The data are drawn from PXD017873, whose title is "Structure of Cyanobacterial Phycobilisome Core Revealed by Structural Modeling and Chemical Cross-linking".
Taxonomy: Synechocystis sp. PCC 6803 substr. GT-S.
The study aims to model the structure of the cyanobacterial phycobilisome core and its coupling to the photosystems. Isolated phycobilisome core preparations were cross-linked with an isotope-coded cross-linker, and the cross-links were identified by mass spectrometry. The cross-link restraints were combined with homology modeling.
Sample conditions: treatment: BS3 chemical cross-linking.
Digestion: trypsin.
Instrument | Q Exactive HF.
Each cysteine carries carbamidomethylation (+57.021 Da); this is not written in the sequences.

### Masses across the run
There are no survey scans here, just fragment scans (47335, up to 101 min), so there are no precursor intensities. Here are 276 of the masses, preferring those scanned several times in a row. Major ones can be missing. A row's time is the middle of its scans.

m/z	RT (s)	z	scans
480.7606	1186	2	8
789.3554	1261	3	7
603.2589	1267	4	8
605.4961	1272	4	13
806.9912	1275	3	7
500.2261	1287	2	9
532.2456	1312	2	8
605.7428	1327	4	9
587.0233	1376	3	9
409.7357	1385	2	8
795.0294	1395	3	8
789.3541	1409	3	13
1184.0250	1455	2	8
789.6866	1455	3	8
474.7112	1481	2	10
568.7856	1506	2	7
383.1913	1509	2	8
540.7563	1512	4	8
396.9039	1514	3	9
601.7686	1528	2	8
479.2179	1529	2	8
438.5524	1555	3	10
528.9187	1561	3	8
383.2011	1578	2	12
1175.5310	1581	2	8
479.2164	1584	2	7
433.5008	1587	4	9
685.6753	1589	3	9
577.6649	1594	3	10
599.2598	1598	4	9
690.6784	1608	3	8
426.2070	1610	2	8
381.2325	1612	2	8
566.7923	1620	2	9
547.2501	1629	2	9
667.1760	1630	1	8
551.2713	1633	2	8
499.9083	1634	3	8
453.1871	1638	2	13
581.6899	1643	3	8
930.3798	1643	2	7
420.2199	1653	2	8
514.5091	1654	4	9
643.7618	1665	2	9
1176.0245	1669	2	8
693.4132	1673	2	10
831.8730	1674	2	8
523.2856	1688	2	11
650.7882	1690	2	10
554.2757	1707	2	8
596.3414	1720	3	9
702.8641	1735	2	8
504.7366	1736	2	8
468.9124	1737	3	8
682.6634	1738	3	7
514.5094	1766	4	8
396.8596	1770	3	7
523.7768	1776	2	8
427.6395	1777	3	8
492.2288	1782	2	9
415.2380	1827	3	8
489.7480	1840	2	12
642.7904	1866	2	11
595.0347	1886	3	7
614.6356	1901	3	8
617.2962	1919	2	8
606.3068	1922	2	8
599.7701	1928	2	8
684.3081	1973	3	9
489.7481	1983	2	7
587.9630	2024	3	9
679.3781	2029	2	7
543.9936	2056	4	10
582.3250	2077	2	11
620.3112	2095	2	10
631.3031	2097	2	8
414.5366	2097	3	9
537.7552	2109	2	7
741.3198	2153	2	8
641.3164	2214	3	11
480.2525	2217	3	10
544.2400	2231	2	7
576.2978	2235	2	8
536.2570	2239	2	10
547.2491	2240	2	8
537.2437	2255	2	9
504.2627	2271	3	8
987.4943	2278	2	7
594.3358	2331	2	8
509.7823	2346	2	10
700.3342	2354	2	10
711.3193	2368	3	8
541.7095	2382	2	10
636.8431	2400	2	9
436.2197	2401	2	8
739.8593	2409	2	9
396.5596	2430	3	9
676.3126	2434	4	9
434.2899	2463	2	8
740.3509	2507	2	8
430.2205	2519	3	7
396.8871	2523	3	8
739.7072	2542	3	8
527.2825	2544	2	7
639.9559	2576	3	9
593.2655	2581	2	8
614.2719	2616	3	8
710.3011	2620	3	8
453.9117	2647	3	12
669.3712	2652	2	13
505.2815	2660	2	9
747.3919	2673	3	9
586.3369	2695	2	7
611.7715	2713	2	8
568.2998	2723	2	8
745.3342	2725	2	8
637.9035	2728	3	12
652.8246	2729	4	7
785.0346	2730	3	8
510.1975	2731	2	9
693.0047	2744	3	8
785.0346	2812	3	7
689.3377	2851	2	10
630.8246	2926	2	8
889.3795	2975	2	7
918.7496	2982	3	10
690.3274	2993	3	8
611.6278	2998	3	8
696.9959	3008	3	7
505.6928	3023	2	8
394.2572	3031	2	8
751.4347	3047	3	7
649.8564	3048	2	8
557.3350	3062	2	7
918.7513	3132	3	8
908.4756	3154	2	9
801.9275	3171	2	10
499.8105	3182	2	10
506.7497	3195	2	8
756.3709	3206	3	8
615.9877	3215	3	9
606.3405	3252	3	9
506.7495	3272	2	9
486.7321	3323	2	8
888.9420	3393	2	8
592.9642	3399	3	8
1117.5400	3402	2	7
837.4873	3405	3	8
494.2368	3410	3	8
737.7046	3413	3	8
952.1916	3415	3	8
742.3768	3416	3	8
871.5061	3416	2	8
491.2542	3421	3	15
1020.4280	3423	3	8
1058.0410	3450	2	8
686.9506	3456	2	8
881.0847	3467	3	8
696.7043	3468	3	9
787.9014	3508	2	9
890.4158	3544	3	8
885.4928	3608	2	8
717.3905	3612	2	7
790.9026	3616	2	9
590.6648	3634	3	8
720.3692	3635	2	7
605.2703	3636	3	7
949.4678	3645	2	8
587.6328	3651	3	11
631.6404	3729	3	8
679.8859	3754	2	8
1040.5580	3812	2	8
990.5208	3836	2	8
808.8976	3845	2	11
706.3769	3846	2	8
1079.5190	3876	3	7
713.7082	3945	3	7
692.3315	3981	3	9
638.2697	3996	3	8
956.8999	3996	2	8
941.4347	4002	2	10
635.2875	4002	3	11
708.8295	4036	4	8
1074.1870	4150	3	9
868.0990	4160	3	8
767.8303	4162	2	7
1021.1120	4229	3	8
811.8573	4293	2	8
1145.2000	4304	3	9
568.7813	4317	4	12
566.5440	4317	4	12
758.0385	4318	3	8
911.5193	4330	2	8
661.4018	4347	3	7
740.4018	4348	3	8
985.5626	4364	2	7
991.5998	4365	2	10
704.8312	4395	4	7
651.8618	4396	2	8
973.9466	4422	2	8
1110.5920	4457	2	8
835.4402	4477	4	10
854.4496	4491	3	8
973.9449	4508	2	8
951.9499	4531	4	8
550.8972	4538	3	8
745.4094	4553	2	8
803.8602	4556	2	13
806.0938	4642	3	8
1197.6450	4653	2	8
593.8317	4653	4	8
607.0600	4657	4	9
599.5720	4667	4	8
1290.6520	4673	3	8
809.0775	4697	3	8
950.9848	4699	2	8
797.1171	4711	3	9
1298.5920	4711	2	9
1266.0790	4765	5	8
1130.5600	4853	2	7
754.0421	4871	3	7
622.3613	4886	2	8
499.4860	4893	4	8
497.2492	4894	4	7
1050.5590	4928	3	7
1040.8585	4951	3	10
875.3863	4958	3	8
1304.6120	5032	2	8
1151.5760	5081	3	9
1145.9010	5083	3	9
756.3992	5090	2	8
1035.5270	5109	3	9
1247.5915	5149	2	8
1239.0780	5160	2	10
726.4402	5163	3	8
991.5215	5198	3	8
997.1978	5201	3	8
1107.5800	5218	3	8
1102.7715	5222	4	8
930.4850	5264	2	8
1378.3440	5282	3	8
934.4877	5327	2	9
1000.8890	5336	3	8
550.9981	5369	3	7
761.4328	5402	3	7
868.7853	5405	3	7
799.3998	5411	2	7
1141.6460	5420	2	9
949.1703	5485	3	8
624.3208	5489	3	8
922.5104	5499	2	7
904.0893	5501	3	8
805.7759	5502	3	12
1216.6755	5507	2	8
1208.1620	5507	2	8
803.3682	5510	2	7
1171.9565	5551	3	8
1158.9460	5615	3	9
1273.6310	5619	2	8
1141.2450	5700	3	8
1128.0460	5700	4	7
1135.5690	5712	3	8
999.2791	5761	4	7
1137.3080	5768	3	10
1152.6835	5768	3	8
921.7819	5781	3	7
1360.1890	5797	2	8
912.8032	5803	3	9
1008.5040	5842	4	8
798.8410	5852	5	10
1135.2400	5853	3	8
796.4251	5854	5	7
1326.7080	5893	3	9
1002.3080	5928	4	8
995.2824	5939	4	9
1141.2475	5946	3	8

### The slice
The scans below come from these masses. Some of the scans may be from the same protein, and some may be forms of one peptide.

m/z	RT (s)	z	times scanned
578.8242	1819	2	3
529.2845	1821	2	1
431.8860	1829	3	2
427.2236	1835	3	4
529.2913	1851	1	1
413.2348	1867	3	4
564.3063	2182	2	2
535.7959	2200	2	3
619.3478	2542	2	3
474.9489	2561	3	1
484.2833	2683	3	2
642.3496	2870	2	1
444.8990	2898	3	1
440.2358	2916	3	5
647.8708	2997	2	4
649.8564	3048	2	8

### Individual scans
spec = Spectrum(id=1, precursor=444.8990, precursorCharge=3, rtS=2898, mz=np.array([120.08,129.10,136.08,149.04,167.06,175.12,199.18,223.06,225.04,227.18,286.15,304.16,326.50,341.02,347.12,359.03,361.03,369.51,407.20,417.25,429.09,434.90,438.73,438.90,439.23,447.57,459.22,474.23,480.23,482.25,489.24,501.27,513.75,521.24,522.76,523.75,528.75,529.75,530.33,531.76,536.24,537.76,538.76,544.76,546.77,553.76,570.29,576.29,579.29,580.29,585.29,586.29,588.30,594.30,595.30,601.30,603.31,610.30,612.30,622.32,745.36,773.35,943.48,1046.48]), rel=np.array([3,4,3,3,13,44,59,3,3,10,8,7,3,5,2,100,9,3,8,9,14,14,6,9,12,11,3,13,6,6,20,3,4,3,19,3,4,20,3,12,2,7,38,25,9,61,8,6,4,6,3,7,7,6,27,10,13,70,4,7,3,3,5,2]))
Matches:
  LLESPAPGIIER with a calcium ion in place of two protons (+37.947 Da) (unlocalised) (probable)
Source protein: ATP synthase subunit alpha (atpA, P27179)
Peak assignments:
mz,ion
175.12,y1
199.18,a2
227.18,b2
286.15,y2-H2O
304.16,y2
369.51,y10^3+
407.20,y11^3+
417.25,y3
438.90,p-H2O^3+
439.23,p-H2O^3+ 13C
530.33,y4
544.76,y10-H2O^2+
553.76,y10^2+
601.30,y11-H2O^2+
610.30,y11^2+

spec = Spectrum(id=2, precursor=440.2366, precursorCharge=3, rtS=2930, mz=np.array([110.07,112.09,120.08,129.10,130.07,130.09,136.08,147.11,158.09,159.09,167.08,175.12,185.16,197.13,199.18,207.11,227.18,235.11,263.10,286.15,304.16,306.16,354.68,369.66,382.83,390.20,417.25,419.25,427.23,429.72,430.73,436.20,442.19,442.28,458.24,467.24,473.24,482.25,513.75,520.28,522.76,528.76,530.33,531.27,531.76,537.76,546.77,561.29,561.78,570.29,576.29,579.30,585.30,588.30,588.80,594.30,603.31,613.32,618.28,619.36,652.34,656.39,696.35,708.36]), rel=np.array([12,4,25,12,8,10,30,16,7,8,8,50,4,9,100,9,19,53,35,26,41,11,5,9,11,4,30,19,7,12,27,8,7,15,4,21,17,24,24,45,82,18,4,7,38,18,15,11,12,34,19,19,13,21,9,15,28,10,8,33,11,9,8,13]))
Matches: no confident match

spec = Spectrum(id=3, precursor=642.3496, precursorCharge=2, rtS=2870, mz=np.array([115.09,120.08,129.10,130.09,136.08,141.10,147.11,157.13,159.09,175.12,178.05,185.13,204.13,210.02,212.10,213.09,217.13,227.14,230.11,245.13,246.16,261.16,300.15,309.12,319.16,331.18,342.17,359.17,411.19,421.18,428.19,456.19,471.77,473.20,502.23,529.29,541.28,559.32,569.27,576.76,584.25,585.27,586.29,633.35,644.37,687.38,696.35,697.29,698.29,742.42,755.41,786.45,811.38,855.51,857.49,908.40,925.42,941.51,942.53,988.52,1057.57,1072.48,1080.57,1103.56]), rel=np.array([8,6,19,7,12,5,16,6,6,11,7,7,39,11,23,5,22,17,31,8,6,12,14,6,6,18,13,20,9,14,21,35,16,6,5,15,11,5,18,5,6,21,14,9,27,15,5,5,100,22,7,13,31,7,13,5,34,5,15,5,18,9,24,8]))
Matches:
  [+27.9949]-VVDSLGRPIDGK (probable)
Source protein: ATP synthase subunit alpha (atpA, P27179)
Peak assignments:
mz,ion
129.10,y1-H2O
130.09,y1-NH3
147.11,y1
204.13,y2
227.14,b2
319.16,y3
342.17,b3
411.19,b4-H2O
471.77,y9^2+
529.29,y5
633.35,p-H2O^2+
742.42,y7
755.41,b7
855.51,y8
942.53,y9
1057.57,y10
1080.57,b10

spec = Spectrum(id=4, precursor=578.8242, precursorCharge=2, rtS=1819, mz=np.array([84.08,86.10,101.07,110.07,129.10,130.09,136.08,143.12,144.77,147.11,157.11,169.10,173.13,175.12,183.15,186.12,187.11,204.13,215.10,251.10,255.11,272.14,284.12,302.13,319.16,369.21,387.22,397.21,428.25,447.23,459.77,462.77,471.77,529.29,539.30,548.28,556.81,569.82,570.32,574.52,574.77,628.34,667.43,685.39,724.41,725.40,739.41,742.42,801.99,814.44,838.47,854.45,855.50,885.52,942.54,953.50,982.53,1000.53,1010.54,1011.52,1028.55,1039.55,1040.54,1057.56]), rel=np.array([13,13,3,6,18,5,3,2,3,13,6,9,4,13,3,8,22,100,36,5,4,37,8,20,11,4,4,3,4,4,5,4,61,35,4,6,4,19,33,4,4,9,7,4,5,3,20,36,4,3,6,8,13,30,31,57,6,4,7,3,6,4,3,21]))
Relative to scan 3, the neutral mass is about 127.05 Da lighter. Shared peaks include that scan's y1, y2, y3, y7, y8, y9, y9^2+ and y10. Shifted by that mass: that scan's b10 to 953.50 (b9 here).
Matches:
  VDSLGRPIDGK (probable)
Source protein: ATP synthase subunit alpha (atpA, P27179)
Peak assignments:
mz,ion
84.08,immonium K-NH3
86.10,immonium L/I
129.10,y1-H2O
130.09,y1-NH3
147.11,y1
186.12,y2-H2O
187.11,a2
204.13,y2
215.10,b2
284.12,b3-H2O
302.13,b3
319.16,y3
397.21,b4-H2O
428.25,y8^2+
462.77,y9-H2O^2+
471.77,y9^2+
628.34,b6
685.39,y6
724.41,y7-H2O
725.40,b7
742.42,y7
838.47,b8
855.50,y8
942.54,y9
953.50,b9
1039.55,y10-H2O
1040.54,y10-NH3
1057.56,y10

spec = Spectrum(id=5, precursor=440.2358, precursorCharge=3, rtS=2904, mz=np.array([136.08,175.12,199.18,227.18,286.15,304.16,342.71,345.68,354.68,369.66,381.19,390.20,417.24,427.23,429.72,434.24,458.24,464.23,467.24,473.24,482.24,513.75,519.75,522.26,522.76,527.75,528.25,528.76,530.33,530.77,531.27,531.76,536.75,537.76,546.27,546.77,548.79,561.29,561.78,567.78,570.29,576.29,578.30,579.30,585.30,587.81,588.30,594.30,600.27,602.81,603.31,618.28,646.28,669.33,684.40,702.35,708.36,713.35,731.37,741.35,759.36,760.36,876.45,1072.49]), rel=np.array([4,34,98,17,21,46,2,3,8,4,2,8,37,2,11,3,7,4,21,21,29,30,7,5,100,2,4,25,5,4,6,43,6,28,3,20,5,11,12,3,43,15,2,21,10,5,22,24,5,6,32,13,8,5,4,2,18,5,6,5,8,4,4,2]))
Matches: no peptide assigned

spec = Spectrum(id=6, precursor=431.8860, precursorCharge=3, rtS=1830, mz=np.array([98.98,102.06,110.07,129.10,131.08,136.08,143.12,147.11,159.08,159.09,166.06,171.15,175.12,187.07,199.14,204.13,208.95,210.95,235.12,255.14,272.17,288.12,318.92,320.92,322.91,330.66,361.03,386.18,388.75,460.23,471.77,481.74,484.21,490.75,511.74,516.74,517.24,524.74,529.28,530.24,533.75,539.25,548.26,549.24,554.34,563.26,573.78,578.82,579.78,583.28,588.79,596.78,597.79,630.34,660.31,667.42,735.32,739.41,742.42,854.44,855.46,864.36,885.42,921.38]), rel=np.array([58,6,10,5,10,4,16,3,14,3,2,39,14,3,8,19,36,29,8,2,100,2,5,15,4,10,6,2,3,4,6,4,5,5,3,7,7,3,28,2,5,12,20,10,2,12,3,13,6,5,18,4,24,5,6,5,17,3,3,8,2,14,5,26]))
Compared with scan 3, this peptide measures about 9.95 Da heavier. The peaks in common include scan 3's y1, y2, y7 and y9^2+.
Matches:
  VVDSLGRPIDGK with a calcium ion in place of two protons (+37.947 Da); the site is not settled (probable)
Source protein: ATP synthase subunit alpha (atpA, P27179)
Peak assignments:
mz,ion
129.10,y1-H2O
147.11,y1
171.15,a2
199.14,b2
204.13,y2
471.77,y9^2+
539.25,y10-H2O^2+
548.26,y10^2+
588.79,y11-H2O^2+
597.79,y11^2+
742.42,y7

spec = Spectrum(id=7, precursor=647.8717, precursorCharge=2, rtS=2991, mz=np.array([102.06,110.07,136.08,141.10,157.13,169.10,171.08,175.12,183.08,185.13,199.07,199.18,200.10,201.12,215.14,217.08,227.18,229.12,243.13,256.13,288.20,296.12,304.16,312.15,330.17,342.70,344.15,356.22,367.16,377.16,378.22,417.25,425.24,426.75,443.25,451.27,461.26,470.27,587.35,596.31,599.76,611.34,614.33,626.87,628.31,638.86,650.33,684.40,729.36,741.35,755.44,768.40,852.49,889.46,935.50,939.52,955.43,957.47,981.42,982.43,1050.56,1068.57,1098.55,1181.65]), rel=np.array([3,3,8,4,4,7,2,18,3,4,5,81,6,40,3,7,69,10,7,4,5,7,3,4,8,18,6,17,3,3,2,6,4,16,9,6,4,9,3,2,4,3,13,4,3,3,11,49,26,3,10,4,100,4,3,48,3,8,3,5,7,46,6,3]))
Against scan 1, the neutral mass is about 37.95 Da lighter. The peaks in common include that scan's b2, y1, y2 and y3.
Matches:
  LLESPAPGIIER (confident)
Source protein: ATP synthase subunit alpha (atpA, P27179)
Peak assignments:
mz,ion
102.06,immonium E
141.10,int(PA-CO)
169.10,int(PA)
175.12,y1
199.07,int(ES-H2O)
199.18,a2
215.14,int(LE-CO)
217.08,int(ES)
227.18,b2
243.13,int(LE)
256.13,int(SPA)
304.16,y2
312.15,int(LES-H2O)
330.17,int(LES)
342.70,y6^2+
356.22,b3
378.22,y7^2+
417.25,y3
425.24,b4-H2O
426.75,y8^2+
443.25,b4
461.26,y9-H2O^2+
470.27,y9^2+
587.35,y5
611.34,b6
638.86,p-H2O^2+
684.40,y6
755.44,y7
852.49,y8
939.52,y9
1050.56,y10-H2O
1068.57,y10
1181.65,y11

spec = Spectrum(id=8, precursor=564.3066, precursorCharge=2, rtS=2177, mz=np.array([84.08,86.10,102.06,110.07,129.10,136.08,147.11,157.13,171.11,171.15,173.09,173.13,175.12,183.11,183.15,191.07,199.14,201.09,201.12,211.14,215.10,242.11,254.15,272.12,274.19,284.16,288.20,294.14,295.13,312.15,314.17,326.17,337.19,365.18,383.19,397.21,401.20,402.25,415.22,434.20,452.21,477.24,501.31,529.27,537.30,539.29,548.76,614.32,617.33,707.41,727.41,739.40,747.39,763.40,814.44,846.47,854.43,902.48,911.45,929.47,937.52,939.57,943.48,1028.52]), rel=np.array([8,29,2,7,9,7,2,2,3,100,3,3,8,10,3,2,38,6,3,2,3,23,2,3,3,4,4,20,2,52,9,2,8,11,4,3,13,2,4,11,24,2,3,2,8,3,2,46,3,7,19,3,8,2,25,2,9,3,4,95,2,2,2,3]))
Matches:
  VVDSLGRPIDG (confident)
Source protein: ATP synthase subunit alpha (atpA, P27179)
Peak assignments:
mz,ion
86.10,immonium L/I
171.11,int(LG)
171.15,a2
173.13,int(SL-CO)
183.11,int(SL-H2O)
183.15,int(PI-CO)
191.07,y2
199.14,b2
201.12,int(SL)
211.14,int(PI)
215.10,int(VD)
314.17,b3
326.17,int(PID)
383.19,b4-H2O
401.20,b4
415.22,int(VDSL)
539.29,y5-H2O
614.32,y6
727.41,b7
814.44,y8
911.45,y9-H2O
929.47,y9
1028.52,y10

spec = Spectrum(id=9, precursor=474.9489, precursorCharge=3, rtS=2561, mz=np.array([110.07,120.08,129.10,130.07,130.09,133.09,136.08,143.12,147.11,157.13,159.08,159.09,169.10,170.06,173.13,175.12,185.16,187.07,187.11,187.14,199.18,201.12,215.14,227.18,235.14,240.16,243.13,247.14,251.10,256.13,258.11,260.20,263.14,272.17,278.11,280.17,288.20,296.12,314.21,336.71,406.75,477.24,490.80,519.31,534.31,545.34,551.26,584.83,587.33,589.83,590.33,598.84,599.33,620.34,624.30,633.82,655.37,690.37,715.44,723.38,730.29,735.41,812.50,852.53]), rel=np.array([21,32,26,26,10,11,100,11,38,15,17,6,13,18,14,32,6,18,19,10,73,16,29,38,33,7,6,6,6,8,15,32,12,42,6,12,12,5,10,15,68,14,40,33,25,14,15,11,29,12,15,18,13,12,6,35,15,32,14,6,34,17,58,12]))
Relative to scan 7, the neutral mass is about 128.10 Da heavier. Shared peaks include scan 7's b2. Shifted by that mass, divided by the ion's charge: that scan's y3 to 545.34 (y4 here), y5 to 715.44 (y6 here), y6 to 812.50 (y7 here), y6^2+ to 406.75 (y7^2+ here), y8^2+ to 490.80 (y9^2+ here).
Matches:
  LLESPAPGIIERK (confident)
Source protein: ATP synthase subunit alpha (atpA, P27179)
Peak assignments:
mz,ion
129.10,y1-H2O
130.09,y1-NH3
147.11,y1
199.18,a2
227.18,b2
256.13,int(SPA)
406.75,y7^2+
490.80,y9^2+
534.31,y10^2+
545.34,y4
589.83,y11-H2O^2+
590.33,y11-H2O^2+ 13C
598.84,y11^2+
655.37,y12^2+
715.44,y6
812.50,y7

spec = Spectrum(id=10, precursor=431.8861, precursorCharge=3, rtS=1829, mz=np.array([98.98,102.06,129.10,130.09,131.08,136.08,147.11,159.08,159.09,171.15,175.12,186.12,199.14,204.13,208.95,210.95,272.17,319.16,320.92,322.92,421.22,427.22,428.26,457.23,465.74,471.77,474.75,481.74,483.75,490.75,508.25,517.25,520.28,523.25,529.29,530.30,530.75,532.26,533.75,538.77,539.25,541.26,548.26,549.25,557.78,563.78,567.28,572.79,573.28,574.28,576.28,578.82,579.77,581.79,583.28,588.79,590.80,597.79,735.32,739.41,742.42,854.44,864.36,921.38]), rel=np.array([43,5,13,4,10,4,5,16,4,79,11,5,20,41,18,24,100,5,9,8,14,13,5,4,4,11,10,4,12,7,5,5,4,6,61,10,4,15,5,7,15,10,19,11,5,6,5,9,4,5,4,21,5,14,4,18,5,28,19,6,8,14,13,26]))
Same precursor as scan 6 and at about the same time. The peaks in common include that scan's b2, y1, y2, y7, y9^2+, y10^2+ and y11^2+.
Matches:
  VVDSLGRPIDGK, carrying a calcium ion in place of two protons (+37.947 Da) at an undetermined site (probable)
Source protein: ATP synthase subunit alpha (atpA, P27179)
Peak assignments:
mz,ion
129.10,y1-H2O
130.09,y1-NH3
147.11,y1
171.15,a2
186.12,y2-H2O
199.14,b2
204.13,y2
319.16,y3
428.26,y8^2+
471.77,y9^2+
539.25,y10-H2O^2+
548.26,y10^2+
574.28,b11^2+
588.79,y11-H2O^2+
597.79,y11^2+
742.42,y7

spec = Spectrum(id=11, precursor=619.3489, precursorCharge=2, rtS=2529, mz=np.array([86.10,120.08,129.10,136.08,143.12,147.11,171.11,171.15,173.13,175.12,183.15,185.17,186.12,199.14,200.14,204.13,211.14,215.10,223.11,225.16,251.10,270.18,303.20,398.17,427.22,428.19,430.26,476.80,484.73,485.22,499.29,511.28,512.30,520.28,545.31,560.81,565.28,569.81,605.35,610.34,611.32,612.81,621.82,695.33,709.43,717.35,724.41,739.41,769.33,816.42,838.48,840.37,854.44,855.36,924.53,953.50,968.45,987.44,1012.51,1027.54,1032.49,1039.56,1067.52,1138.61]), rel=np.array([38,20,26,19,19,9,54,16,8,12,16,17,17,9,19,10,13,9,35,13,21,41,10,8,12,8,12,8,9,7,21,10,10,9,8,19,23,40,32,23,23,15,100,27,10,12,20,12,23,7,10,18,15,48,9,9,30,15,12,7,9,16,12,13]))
Compared with scan 6, this peptide measures about 55.95 Da lighter. Recurring here: that scan's b2, y1 and y2. Shifted by that mass, divided by the ion's charge: scan 6's y10^2+ to 520.28, y11^2+ to 569.81.
Matches:
  VVDSLGRPID[-18.0106]GK (likely)
Source protein: ATP synthase subunit alpha (atpA, P27179), if the peptide is right
Peak assignments:
mz,ion
86.10,immonium L/I
129.10,y1-H2O
147.11,y1
171.15,a2
186.12,y2-H2O
199.14,b2
204.13,y2
520.28,y10^2+
560.81,y11-H2O^2+
569.81,y11^2+
610.34,p-H2O^2+
724.41,y7
924.53,y9
1039.56,y10

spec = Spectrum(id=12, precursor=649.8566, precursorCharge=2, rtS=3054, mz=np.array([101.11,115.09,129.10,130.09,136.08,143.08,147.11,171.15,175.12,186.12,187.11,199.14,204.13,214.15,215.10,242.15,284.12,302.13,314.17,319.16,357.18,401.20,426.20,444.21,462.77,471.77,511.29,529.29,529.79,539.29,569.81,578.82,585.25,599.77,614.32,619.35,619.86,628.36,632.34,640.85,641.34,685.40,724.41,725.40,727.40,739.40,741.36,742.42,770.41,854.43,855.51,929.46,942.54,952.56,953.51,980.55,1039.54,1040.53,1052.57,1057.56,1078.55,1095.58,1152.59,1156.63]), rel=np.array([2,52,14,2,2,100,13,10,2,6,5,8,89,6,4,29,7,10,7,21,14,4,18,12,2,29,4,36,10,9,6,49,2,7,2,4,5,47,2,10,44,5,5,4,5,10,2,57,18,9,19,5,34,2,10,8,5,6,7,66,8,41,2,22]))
Relative to scan 10, the neutral mass is about 5.06 Da heavier. Shared peaks include scan 10's y1, y2, y3, y7 and y9^2+.
Matches:
  [+43.0058]-VVDSLGRPIDGK (probable)
Source protein: ATP synthase subunit alpha (atpA, P27179)
Peak assignments:
mz,ion
101.11,immonium K
115.09,a1
129.10,y1-H2O
130.09,y1-NH3
143.08,b1
147.11,y1
186.12,y2-H2O
187.11,y2-NH3
204.13,y2
214.15,a2
215.10,int(VD)
242.15,b2
302.13,y3-NH3
319.16,y3
357.18,b3
426.20,b4-H2O
444.21,b4
462.77,y9-H2O^2+
471.77,y9^2+
511.29,y5-H2O
529.29,y5
539.29,b5-H2O
569.81,y11-H2O^2+
578.82,y11^2+
614.32,b6
640.85,p-H2O^2+
641.34,p-NH3^2+
685.40,y6
724.41,y7-H2O
725.40,y7-NH3
742.42,y7
770.41,b7
855.51,y8
942.54,y9
952.56,a9
980.55,b9
1039.54,y10-H2O
1040.53,y10-NH3
1057.56,y10
1078.55,b10-NH3
1095.58,b10
1152.59,b11
1156.63,y11

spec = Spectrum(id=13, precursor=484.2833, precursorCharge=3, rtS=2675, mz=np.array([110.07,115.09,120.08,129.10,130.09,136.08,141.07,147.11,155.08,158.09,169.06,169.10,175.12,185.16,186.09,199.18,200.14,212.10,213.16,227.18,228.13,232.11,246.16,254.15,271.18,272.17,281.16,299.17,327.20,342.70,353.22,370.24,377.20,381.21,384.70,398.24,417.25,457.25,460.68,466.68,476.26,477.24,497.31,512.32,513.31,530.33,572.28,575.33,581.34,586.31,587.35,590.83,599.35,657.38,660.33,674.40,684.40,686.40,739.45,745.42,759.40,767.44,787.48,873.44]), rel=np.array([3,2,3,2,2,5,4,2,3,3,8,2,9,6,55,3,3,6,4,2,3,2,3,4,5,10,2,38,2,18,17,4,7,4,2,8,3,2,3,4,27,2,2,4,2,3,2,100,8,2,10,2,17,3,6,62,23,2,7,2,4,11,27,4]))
Compared with scan 7, the neutral mass is about 156.10 Da heavier. Recurring here: that scan's y1, y3, y5, y6 and y6^2+. Moved by the same mass: that scan's b3 to 512.32 (b4 here), b4 to 599.35 (b5 here), b6 to 767.44 (b7 here).
Matches:
  RLLESPAPGIIER (confident)
Source protein: ATP synthase subunit alpha (atpA, P27179)
Peak assignments:
mz,ion
158.09,y1-NH3
175.12,y1
342.70,y6^2+
417.25,y3
512.32,b4
530.33,y4
581.34,b5-H2O
587.35,y5
599.35,b5
684.40,y6
739.45,a7
767.44,b7

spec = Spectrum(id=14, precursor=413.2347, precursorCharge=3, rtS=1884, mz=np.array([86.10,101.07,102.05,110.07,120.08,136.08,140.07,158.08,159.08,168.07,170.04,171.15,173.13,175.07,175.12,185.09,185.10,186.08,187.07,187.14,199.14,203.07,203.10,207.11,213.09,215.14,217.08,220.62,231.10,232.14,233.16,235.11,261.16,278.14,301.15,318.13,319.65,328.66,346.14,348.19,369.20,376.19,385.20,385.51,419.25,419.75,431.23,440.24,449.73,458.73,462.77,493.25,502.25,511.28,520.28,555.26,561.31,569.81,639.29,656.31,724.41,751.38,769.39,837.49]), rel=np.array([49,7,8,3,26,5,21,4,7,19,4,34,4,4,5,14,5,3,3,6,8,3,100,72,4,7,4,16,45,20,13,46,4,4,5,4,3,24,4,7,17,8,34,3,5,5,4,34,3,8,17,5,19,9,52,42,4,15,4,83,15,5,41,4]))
Relative to scan 6, this peptide measures about 55.95 Da lighter. Recurring here: scan 6's b2. Shifted by that mass, divided by the ion's charge: scan 6's y10^2+ to 520.28, y11^2+ to 569.81.
Matches:
  VVDSLGRPID[-18.0106]GK (likely)
Source protein: ATP synthase subunit alpha (atpA, P27179), if the peptide is right
Peak assignments:
mz,ion
86.10,immonium L/I
171.15,a2
199.14,b2
301.15,y3
419.25,y8^2+
462.77,y9^2+
511.28,y10-H2O^2+
520.28,y10^2+
569.81,y11^2+
724.41,y7
837.49,y8

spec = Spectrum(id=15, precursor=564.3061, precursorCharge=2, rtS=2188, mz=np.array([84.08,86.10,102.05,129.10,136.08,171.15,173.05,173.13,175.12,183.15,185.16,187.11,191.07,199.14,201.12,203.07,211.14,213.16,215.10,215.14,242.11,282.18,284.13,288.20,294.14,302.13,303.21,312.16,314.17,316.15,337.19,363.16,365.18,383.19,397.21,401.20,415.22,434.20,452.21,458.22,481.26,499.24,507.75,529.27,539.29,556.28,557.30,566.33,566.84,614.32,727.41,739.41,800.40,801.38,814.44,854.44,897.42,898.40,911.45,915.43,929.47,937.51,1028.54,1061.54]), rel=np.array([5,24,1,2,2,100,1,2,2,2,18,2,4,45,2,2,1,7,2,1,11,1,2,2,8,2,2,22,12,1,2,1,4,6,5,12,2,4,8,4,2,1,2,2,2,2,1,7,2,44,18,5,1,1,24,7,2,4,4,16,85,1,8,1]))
Same precursor as scan 8 and at about the same time. Recurring here: scan 8's b3, b4, b7, y2, y6, y8, y9 and y10.
Matches:
  VVDSLGRPIDG (confident)
Source protein: ATP synthase subunit alpha (atpA, P27179)
Peak assignments:
mz,ion
86.10,immonium L/I
171.15,a2
173.05,y2-H2O
173.13,int(SL-CO)
183.15,int(PI-CO)
187.11,int(VD-CO)
191.07,y2
199.14,b2
201.12,int(SL)
203.07,int(DS)
211.14,int(PI)
215.10,int(VD)
284.13,int(VDS-H2O)
302.13,int(VDS)
314.17,b3
383.19,b4-H2O
401.20,b4
415.22,int(VDSL)
539.29,y5-H2O
557.30,y5
614.32,y6
727.41,b7
814.44,y8
911.45,y9-H2O
929.47,y9
1028.54,y10

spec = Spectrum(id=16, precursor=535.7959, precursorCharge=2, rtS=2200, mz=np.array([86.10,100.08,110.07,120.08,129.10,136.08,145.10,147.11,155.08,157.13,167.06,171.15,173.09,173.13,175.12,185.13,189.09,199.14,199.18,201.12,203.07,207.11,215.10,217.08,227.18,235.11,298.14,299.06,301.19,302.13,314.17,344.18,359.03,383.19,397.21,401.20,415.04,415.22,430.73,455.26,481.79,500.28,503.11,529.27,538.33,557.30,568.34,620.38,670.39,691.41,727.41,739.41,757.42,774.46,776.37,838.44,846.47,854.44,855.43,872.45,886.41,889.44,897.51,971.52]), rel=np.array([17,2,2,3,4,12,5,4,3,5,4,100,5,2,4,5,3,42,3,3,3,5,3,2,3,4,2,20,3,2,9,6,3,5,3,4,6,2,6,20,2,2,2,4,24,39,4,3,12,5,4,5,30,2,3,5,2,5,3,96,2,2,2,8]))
Relative to scan 15, the neutral mass is about 57.02 Da lighter. Recurring here: scan 15's b2, b3, b4 and b7. Moved by the same mass: that scan's y5 to 500.28 (y4 here), y6 to 557.30 (y5 here), y8 to 757.42 (y7 here), y9 to 872.45 (y8 here), y10 to 971.52 (y9 here).
Matches:
  VVDSLGRPID (confident)
Source protein: ATP synthase subunit alpha (atpA, P27179)
Peak assignments:
mz,ion
86.10,immonium L/I
171.15,a2
173.13,int(SL-CO)
199.14,b2
201.12,int(SL)
203.07,int(DS)
215.10,int(VD)
302.13,int(VDS)
314.17,b3
344.18,y3
383.19,b4-H2O
401.20,b4
415.22,int(VDSL)
500.28,y4
557.30,y5
670.39,y6
727.41,b7
739.41,y7-H2O
757.42,y7
854.44,y8-H2O
855.43,y8-NH3
872.45,y8
971.52,y9

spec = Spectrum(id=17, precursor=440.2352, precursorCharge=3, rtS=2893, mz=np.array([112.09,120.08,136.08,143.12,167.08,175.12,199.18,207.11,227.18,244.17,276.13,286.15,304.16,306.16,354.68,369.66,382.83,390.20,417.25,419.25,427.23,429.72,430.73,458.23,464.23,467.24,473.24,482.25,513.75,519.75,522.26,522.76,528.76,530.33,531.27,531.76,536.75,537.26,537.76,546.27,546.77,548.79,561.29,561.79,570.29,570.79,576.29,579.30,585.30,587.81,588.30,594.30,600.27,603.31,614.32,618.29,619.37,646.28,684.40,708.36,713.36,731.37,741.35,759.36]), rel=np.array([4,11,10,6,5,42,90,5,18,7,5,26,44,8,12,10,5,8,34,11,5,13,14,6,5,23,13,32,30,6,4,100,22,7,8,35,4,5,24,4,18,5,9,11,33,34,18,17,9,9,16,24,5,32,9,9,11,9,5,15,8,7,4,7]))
Matches: not identified

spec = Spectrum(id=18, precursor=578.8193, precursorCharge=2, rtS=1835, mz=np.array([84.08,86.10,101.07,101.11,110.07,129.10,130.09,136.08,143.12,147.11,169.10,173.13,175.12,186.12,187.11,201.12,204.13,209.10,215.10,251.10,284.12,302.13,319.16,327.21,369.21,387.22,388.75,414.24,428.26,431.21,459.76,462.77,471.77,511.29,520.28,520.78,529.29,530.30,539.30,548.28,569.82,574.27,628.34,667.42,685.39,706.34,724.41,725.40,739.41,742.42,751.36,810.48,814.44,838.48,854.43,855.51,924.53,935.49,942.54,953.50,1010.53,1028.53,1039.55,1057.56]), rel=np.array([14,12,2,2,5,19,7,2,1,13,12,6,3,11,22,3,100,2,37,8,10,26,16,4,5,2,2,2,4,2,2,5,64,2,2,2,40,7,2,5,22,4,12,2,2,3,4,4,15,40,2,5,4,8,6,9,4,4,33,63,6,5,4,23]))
The same precursor as scan 4 and at about the same time. The peaks in common include scan 4's y3, y6, y7, y8, y8^2+, y9, y9^2+ and y10.
Matches:
  VDSLGRPIDGK (confident)
Source protein: ATP synthase subunit alpha (atpA, P27179)
Peak assignments:
mz,ion
84.08,immonium K-NH3
86.10,immonium L/I
101.11,immonium K
129.10,y1-H2O
130.09,y1-NH3
147.11,y1
173.13,int(SL-CO)
186.12,y2-H2O
187.11,a2
201.12,int(SL)
204.13,y2
215.10,b2
284.12,b3-H2O
302.13,b3
319.16,y3
327.21,int(LGR)
414.24,int(SLGR)
428.26,y8^2+
462.77,y9-H2O^2+
471.77,y9^2+
511.29,y5-H2O
520.28,y10-H2O^2+
520.78,y10-H2O^2+ 13C
529.29,y10^2+
569.82,p-H2O^2+
628.34,b6
685.39,y6
724.41,y7-H2O
725.40,b7
742.42,y7
810.48,a8
838.48,b8
855.51,y8
924.53,y9-H2O
935.49,b9-H2O
942.54,y9
953.50,b9
1010.53,b10
1039.55,y10-H2O
1057.56,y10

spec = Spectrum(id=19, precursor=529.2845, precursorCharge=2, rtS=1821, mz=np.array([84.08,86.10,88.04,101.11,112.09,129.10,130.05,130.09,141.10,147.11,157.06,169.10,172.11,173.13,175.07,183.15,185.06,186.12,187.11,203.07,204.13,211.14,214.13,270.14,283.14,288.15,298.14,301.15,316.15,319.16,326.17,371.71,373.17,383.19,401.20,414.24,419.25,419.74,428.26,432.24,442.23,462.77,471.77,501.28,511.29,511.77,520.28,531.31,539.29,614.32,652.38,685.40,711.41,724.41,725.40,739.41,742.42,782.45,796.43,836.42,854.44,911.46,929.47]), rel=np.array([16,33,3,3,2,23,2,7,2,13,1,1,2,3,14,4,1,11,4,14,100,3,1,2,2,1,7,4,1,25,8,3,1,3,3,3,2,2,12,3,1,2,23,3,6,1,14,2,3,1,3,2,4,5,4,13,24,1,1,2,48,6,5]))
Compared with scan 18, this peptide measures about 99.07 Da lighter. Recurring here: that scan's y1, y2, y3, y6, y7, y8^2+ and y9^2+. Moved by the same mass: scan 18's b3 to 203.07 (b2 here), b8 to 739.41 (b7 here), b9 to 854.44 (b8 here), b10 to 911.46 (b9 here).
Matches:
  DSLGRPIDGK (confident)
Source protein: ATP synthase subunit alpha (atpA, P27179)
Peak assignments:
mz,ion
84.08,immonium K-NH3
86.10,immonium L/I
88.04,a1
101.11,immonium K
112.09,immonium R-NH3
129.10,y1-H2O
130.09,y1-NH3
147.11,y1
175.07,a2
183.15,int(PI-CO)
185.06,b2-H2O
186.12,y2-H2O
187.11,y2-NH3
203.07,b2
204.13,y2
211.14,int(PI)
214.13,int(GR)
288.15,a3
298.14,b3-H2O
301.15,y3-H2O
316.15,b3
319.16,y3
326.17,int(PID)
371.71,y7^2+
373.17,b4
383.19,int(PIDG)
414.24,int(SLGR)
419.25,y8-H2O^2+
419.74,y8-NH3^2+
428.26,y8^2+
432.24,y4
462.77,y9-H2O^2+
471.77,y9^2+
511.29,y5-H2O
520.28,p-H2O^2+
685.40,y6
711.41,a7
724.41,y7-H2O
725.40,y7-NH3
739.41,b7
742.42,y7
836.42,b8-H2O
854.44,b8
911.46,b9

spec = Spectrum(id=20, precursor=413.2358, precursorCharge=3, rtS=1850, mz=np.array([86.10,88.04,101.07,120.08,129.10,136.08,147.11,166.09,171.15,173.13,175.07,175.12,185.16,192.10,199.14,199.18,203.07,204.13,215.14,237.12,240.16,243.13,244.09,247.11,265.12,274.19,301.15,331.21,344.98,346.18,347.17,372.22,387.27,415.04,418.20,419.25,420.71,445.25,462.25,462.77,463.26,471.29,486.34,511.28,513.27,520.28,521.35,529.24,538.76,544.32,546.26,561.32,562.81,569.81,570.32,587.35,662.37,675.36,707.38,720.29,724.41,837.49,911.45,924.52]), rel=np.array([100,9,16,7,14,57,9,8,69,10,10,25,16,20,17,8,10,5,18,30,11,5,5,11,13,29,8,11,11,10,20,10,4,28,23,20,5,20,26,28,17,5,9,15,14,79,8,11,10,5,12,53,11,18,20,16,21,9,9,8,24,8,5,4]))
Against scan 6, this peptide measures about 55.95 Da lighter. The peaks in common include scan 6's b2, y1 and y2. Moved by the same mass, divided by the ion's charge: scan 6's y10^2+ to 520.28, y11^2+ to 569.81.
Matches:
  VVDSLGRPID[-18.0106]GK (probable)
Source protein: ATP synthase subunit alpha (atpA, P27179)
Peak assignments:
mz,ion
86.10,immonium L/I
88.04,immonium D
129.10,y1-H2O
147.11,y1
171.15,a2
199.14,b2
204.13,y2
301.15,y3
419.25,y8^2+
462.77,y9^2+
511.28,y5
520.28,y10^2+
569.81,y11^2+
570.32,y11^2+ 13C
707.38,y7-NH3
724.41,y7
837.49,y8
924.52,y9

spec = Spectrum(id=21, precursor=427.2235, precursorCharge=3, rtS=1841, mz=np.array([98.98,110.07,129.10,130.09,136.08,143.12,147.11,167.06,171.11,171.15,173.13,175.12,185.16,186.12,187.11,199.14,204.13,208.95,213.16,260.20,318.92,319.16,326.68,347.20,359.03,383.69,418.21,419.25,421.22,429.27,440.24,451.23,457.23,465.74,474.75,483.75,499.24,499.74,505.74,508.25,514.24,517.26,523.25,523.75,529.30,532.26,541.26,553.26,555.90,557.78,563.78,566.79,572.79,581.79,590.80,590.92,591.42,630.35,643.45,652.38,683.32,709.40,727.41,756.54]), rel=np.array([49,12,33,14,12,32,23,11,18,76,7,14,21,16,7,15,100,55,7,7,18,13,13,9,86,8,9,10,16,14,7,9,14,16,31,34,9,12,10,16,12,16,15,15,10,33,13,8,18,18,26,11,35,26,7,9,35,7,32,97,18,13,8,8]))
Compared with scan 6, this peptide measures about 13.99 Da lighter. Shared peaks include scan 6's b2, y1 and y2. Shifted by that mass, divided by the ion's charge: that scan's y10^2+ to 541.26, y11^2+ to 590.80.
Matches:
  VVDSLGRPIDGK with an aluminium ion in place of three protons (+23.958 Da); the site is not settled (probable)
Source protein: ATP synthase subunit alpha (atpA, P27179)
Peak assignments:
mz,ion
129.10,y1-H2O
130.09,y1-NH3
147.11,y1
171.15,a2
186.12,y2-H2O
187.11,y2-NH3
199.14,b2
204.13,y2
383.69,y7^2+
421.22,p-H2O^3+
440.24,y8^2+
474.75,y9-H2O^2+
483.75,y9^2+
532.26,y10-H2O^2+
541.26,y10^2+
553.26,y5
581.79,y11-H2O^2+
590.80,y11^2+
709.40,b7-H2O
727.41,b7

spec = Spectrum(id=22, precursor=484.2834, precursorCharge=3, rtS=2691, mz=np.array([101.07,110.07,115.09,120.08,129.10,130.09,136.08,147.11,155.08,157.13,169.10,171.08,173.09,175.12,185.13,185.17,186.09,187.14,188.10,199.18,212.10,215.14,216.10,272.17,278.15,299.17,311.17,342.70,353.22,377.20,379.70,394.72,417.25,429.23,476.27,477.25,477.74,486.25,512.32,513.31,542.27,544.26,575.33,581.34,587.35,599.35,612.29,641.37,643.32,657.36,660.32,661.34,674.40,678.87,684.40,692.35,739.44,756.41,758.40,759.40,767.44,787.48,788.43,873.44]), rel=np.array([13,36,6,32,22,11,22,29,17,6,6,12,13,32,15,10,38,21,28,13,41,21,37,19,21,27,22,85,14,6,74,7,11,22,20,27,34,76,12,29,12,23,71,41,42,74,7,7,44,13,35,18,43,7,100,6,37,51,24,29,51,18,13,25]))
Same precursor as scan 13 and at about the same time. Shared peaks include that scan's b4, b5, b7, y1, y3, y5, y6 and y6^2+.
Matches:
  RLLESPAPGIIER (confident)
Source protein: ATP synthase subunit alpha (atpA, P27179)
Peak assignments:
mz,ion
175.12,y1
342.70,y6^2+
417.25,y3
512.32,b4
581.34,b5-H2O
587.35,y5
599.35,b5
684.40,y6
739.44,a7
767.44,b7

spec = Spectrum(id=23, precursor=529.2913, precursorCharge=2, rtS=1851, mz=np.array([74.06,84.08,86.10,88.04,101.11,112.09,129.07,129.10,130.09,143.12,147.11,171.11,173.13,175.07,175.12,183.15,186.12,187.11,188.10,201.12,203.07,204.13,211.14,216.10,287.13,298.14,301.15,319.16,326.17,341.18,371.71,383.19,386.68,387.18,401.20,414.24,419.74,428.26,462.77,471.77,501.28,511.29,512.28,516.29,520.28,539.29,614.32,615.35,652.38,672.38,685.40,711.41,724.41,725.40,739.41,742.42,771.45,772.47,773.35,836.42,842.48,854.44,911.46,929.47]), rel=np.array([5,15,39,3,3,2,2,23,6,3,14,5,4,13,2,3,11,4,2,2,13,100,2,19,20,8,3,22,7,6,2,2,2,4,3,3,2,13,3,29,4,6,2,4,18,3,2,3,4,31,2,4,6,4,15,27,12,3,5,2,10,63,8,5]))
The same precursor as scan 19 and at about the same time. Shared peaks include scan 19's y1, y2, y3, y6, y7, y7^2+, y8^2+ and y9^2+.
Matches:
  DSLGRPIDGK (probable)
Source protein: ATP synthase subunit alpha (atpA, P27179)
Peak assignments:
mz,ion
84.08,immonium K-NH3
86.10,immonium L/I
88.04,a1
101.11,immonium K
112.09,immonium R-NH3
129.10,y1-H2O
130.09,y1-NH3
143.12,int(LG-CO)
147.11,y1
171.11,int(LG)
173.13,int(SL-CO)
175.07,a2
183.15,int(PI-CO)
186.12,y2-H2O
187.11,y2-NH3
201.12,int(SL)
203.07,b2
204.13,y2
211.14,int(PI)
298.14,b3-H2O
301.15,y3-H2O
319.16,y3
326.17,int(PID)
371.71,y7^2+
383.19,int(PIDG)
414.24,int(SLGR)
419.74,y8-NH3^2+
428.26,y8^2+
462.77,y9-H2O^2+
471.77,y9^2+
511.29,y5-H2O
512.28,y5-NH3
520.28,p-H2O^2+
685.40,y6
711.41,a7
724.41,y7-H2O
725.40,y7-NH3
739.41,b7
742.42,y7
836.42,b8-H2O
854.44,b8
911.46,b9

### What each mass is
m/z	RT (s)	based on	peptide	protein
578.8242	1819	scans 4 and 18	VDSLGRPIDGK	atpA
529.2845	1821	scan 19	DSLGRPIDGK	atpA
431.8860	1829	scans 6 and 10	VVDSLGRPIDGK, carrying a calcium ion in place of two protons (+37.947 Da) at an undetermined site	atpA
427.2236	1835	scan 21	VVDSLGRPIDGK + an aluminium ion in place of three protons (+23.958 Da) (site open)	atpA
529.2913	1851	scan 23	DSLGRPIDGK	atpA
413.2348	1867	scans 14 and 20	VVDSLGRPID[-18.0106]GK	atpA
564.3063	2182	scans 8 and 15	VVDSLGRPIDG	atpA
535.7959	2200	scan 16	VVDSLGRPID	atpA
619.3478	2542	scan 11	VVDSLGRPID[-18.0106]GK (uncertain)	atpA, if the peptide is right
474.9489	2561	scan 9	LLESPAPGIIERK	atpA
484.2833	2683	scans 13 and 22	RLLESPAPGIIER	atpA
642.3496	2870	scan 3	[+27.9949]-VVDSLGRPIDGK	atpA
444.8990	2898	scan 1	LLESPAPGIIER + a calcium ion in place of two protons (+37.947 Da) (site open)	atpA
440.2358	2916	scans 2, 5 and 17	unknown	-
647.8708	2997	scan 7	LLESPAPGIIER	atpA
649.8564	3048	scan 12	[+43.0058]-VVDSLGRPIDGK	atpA

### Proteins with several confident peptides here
- Scans 1, 3, 4, 6, 7, 8, 9, 10, 12, 13, 15, 16, 18, 19, 20, 21, 22 and 23: 8 peptides of ATP synthase subunit alpha (atpA, P27179). These scans cover residues 108-119 and 128-141 of its 503 residues. Scans 11 and 14 may belong here too.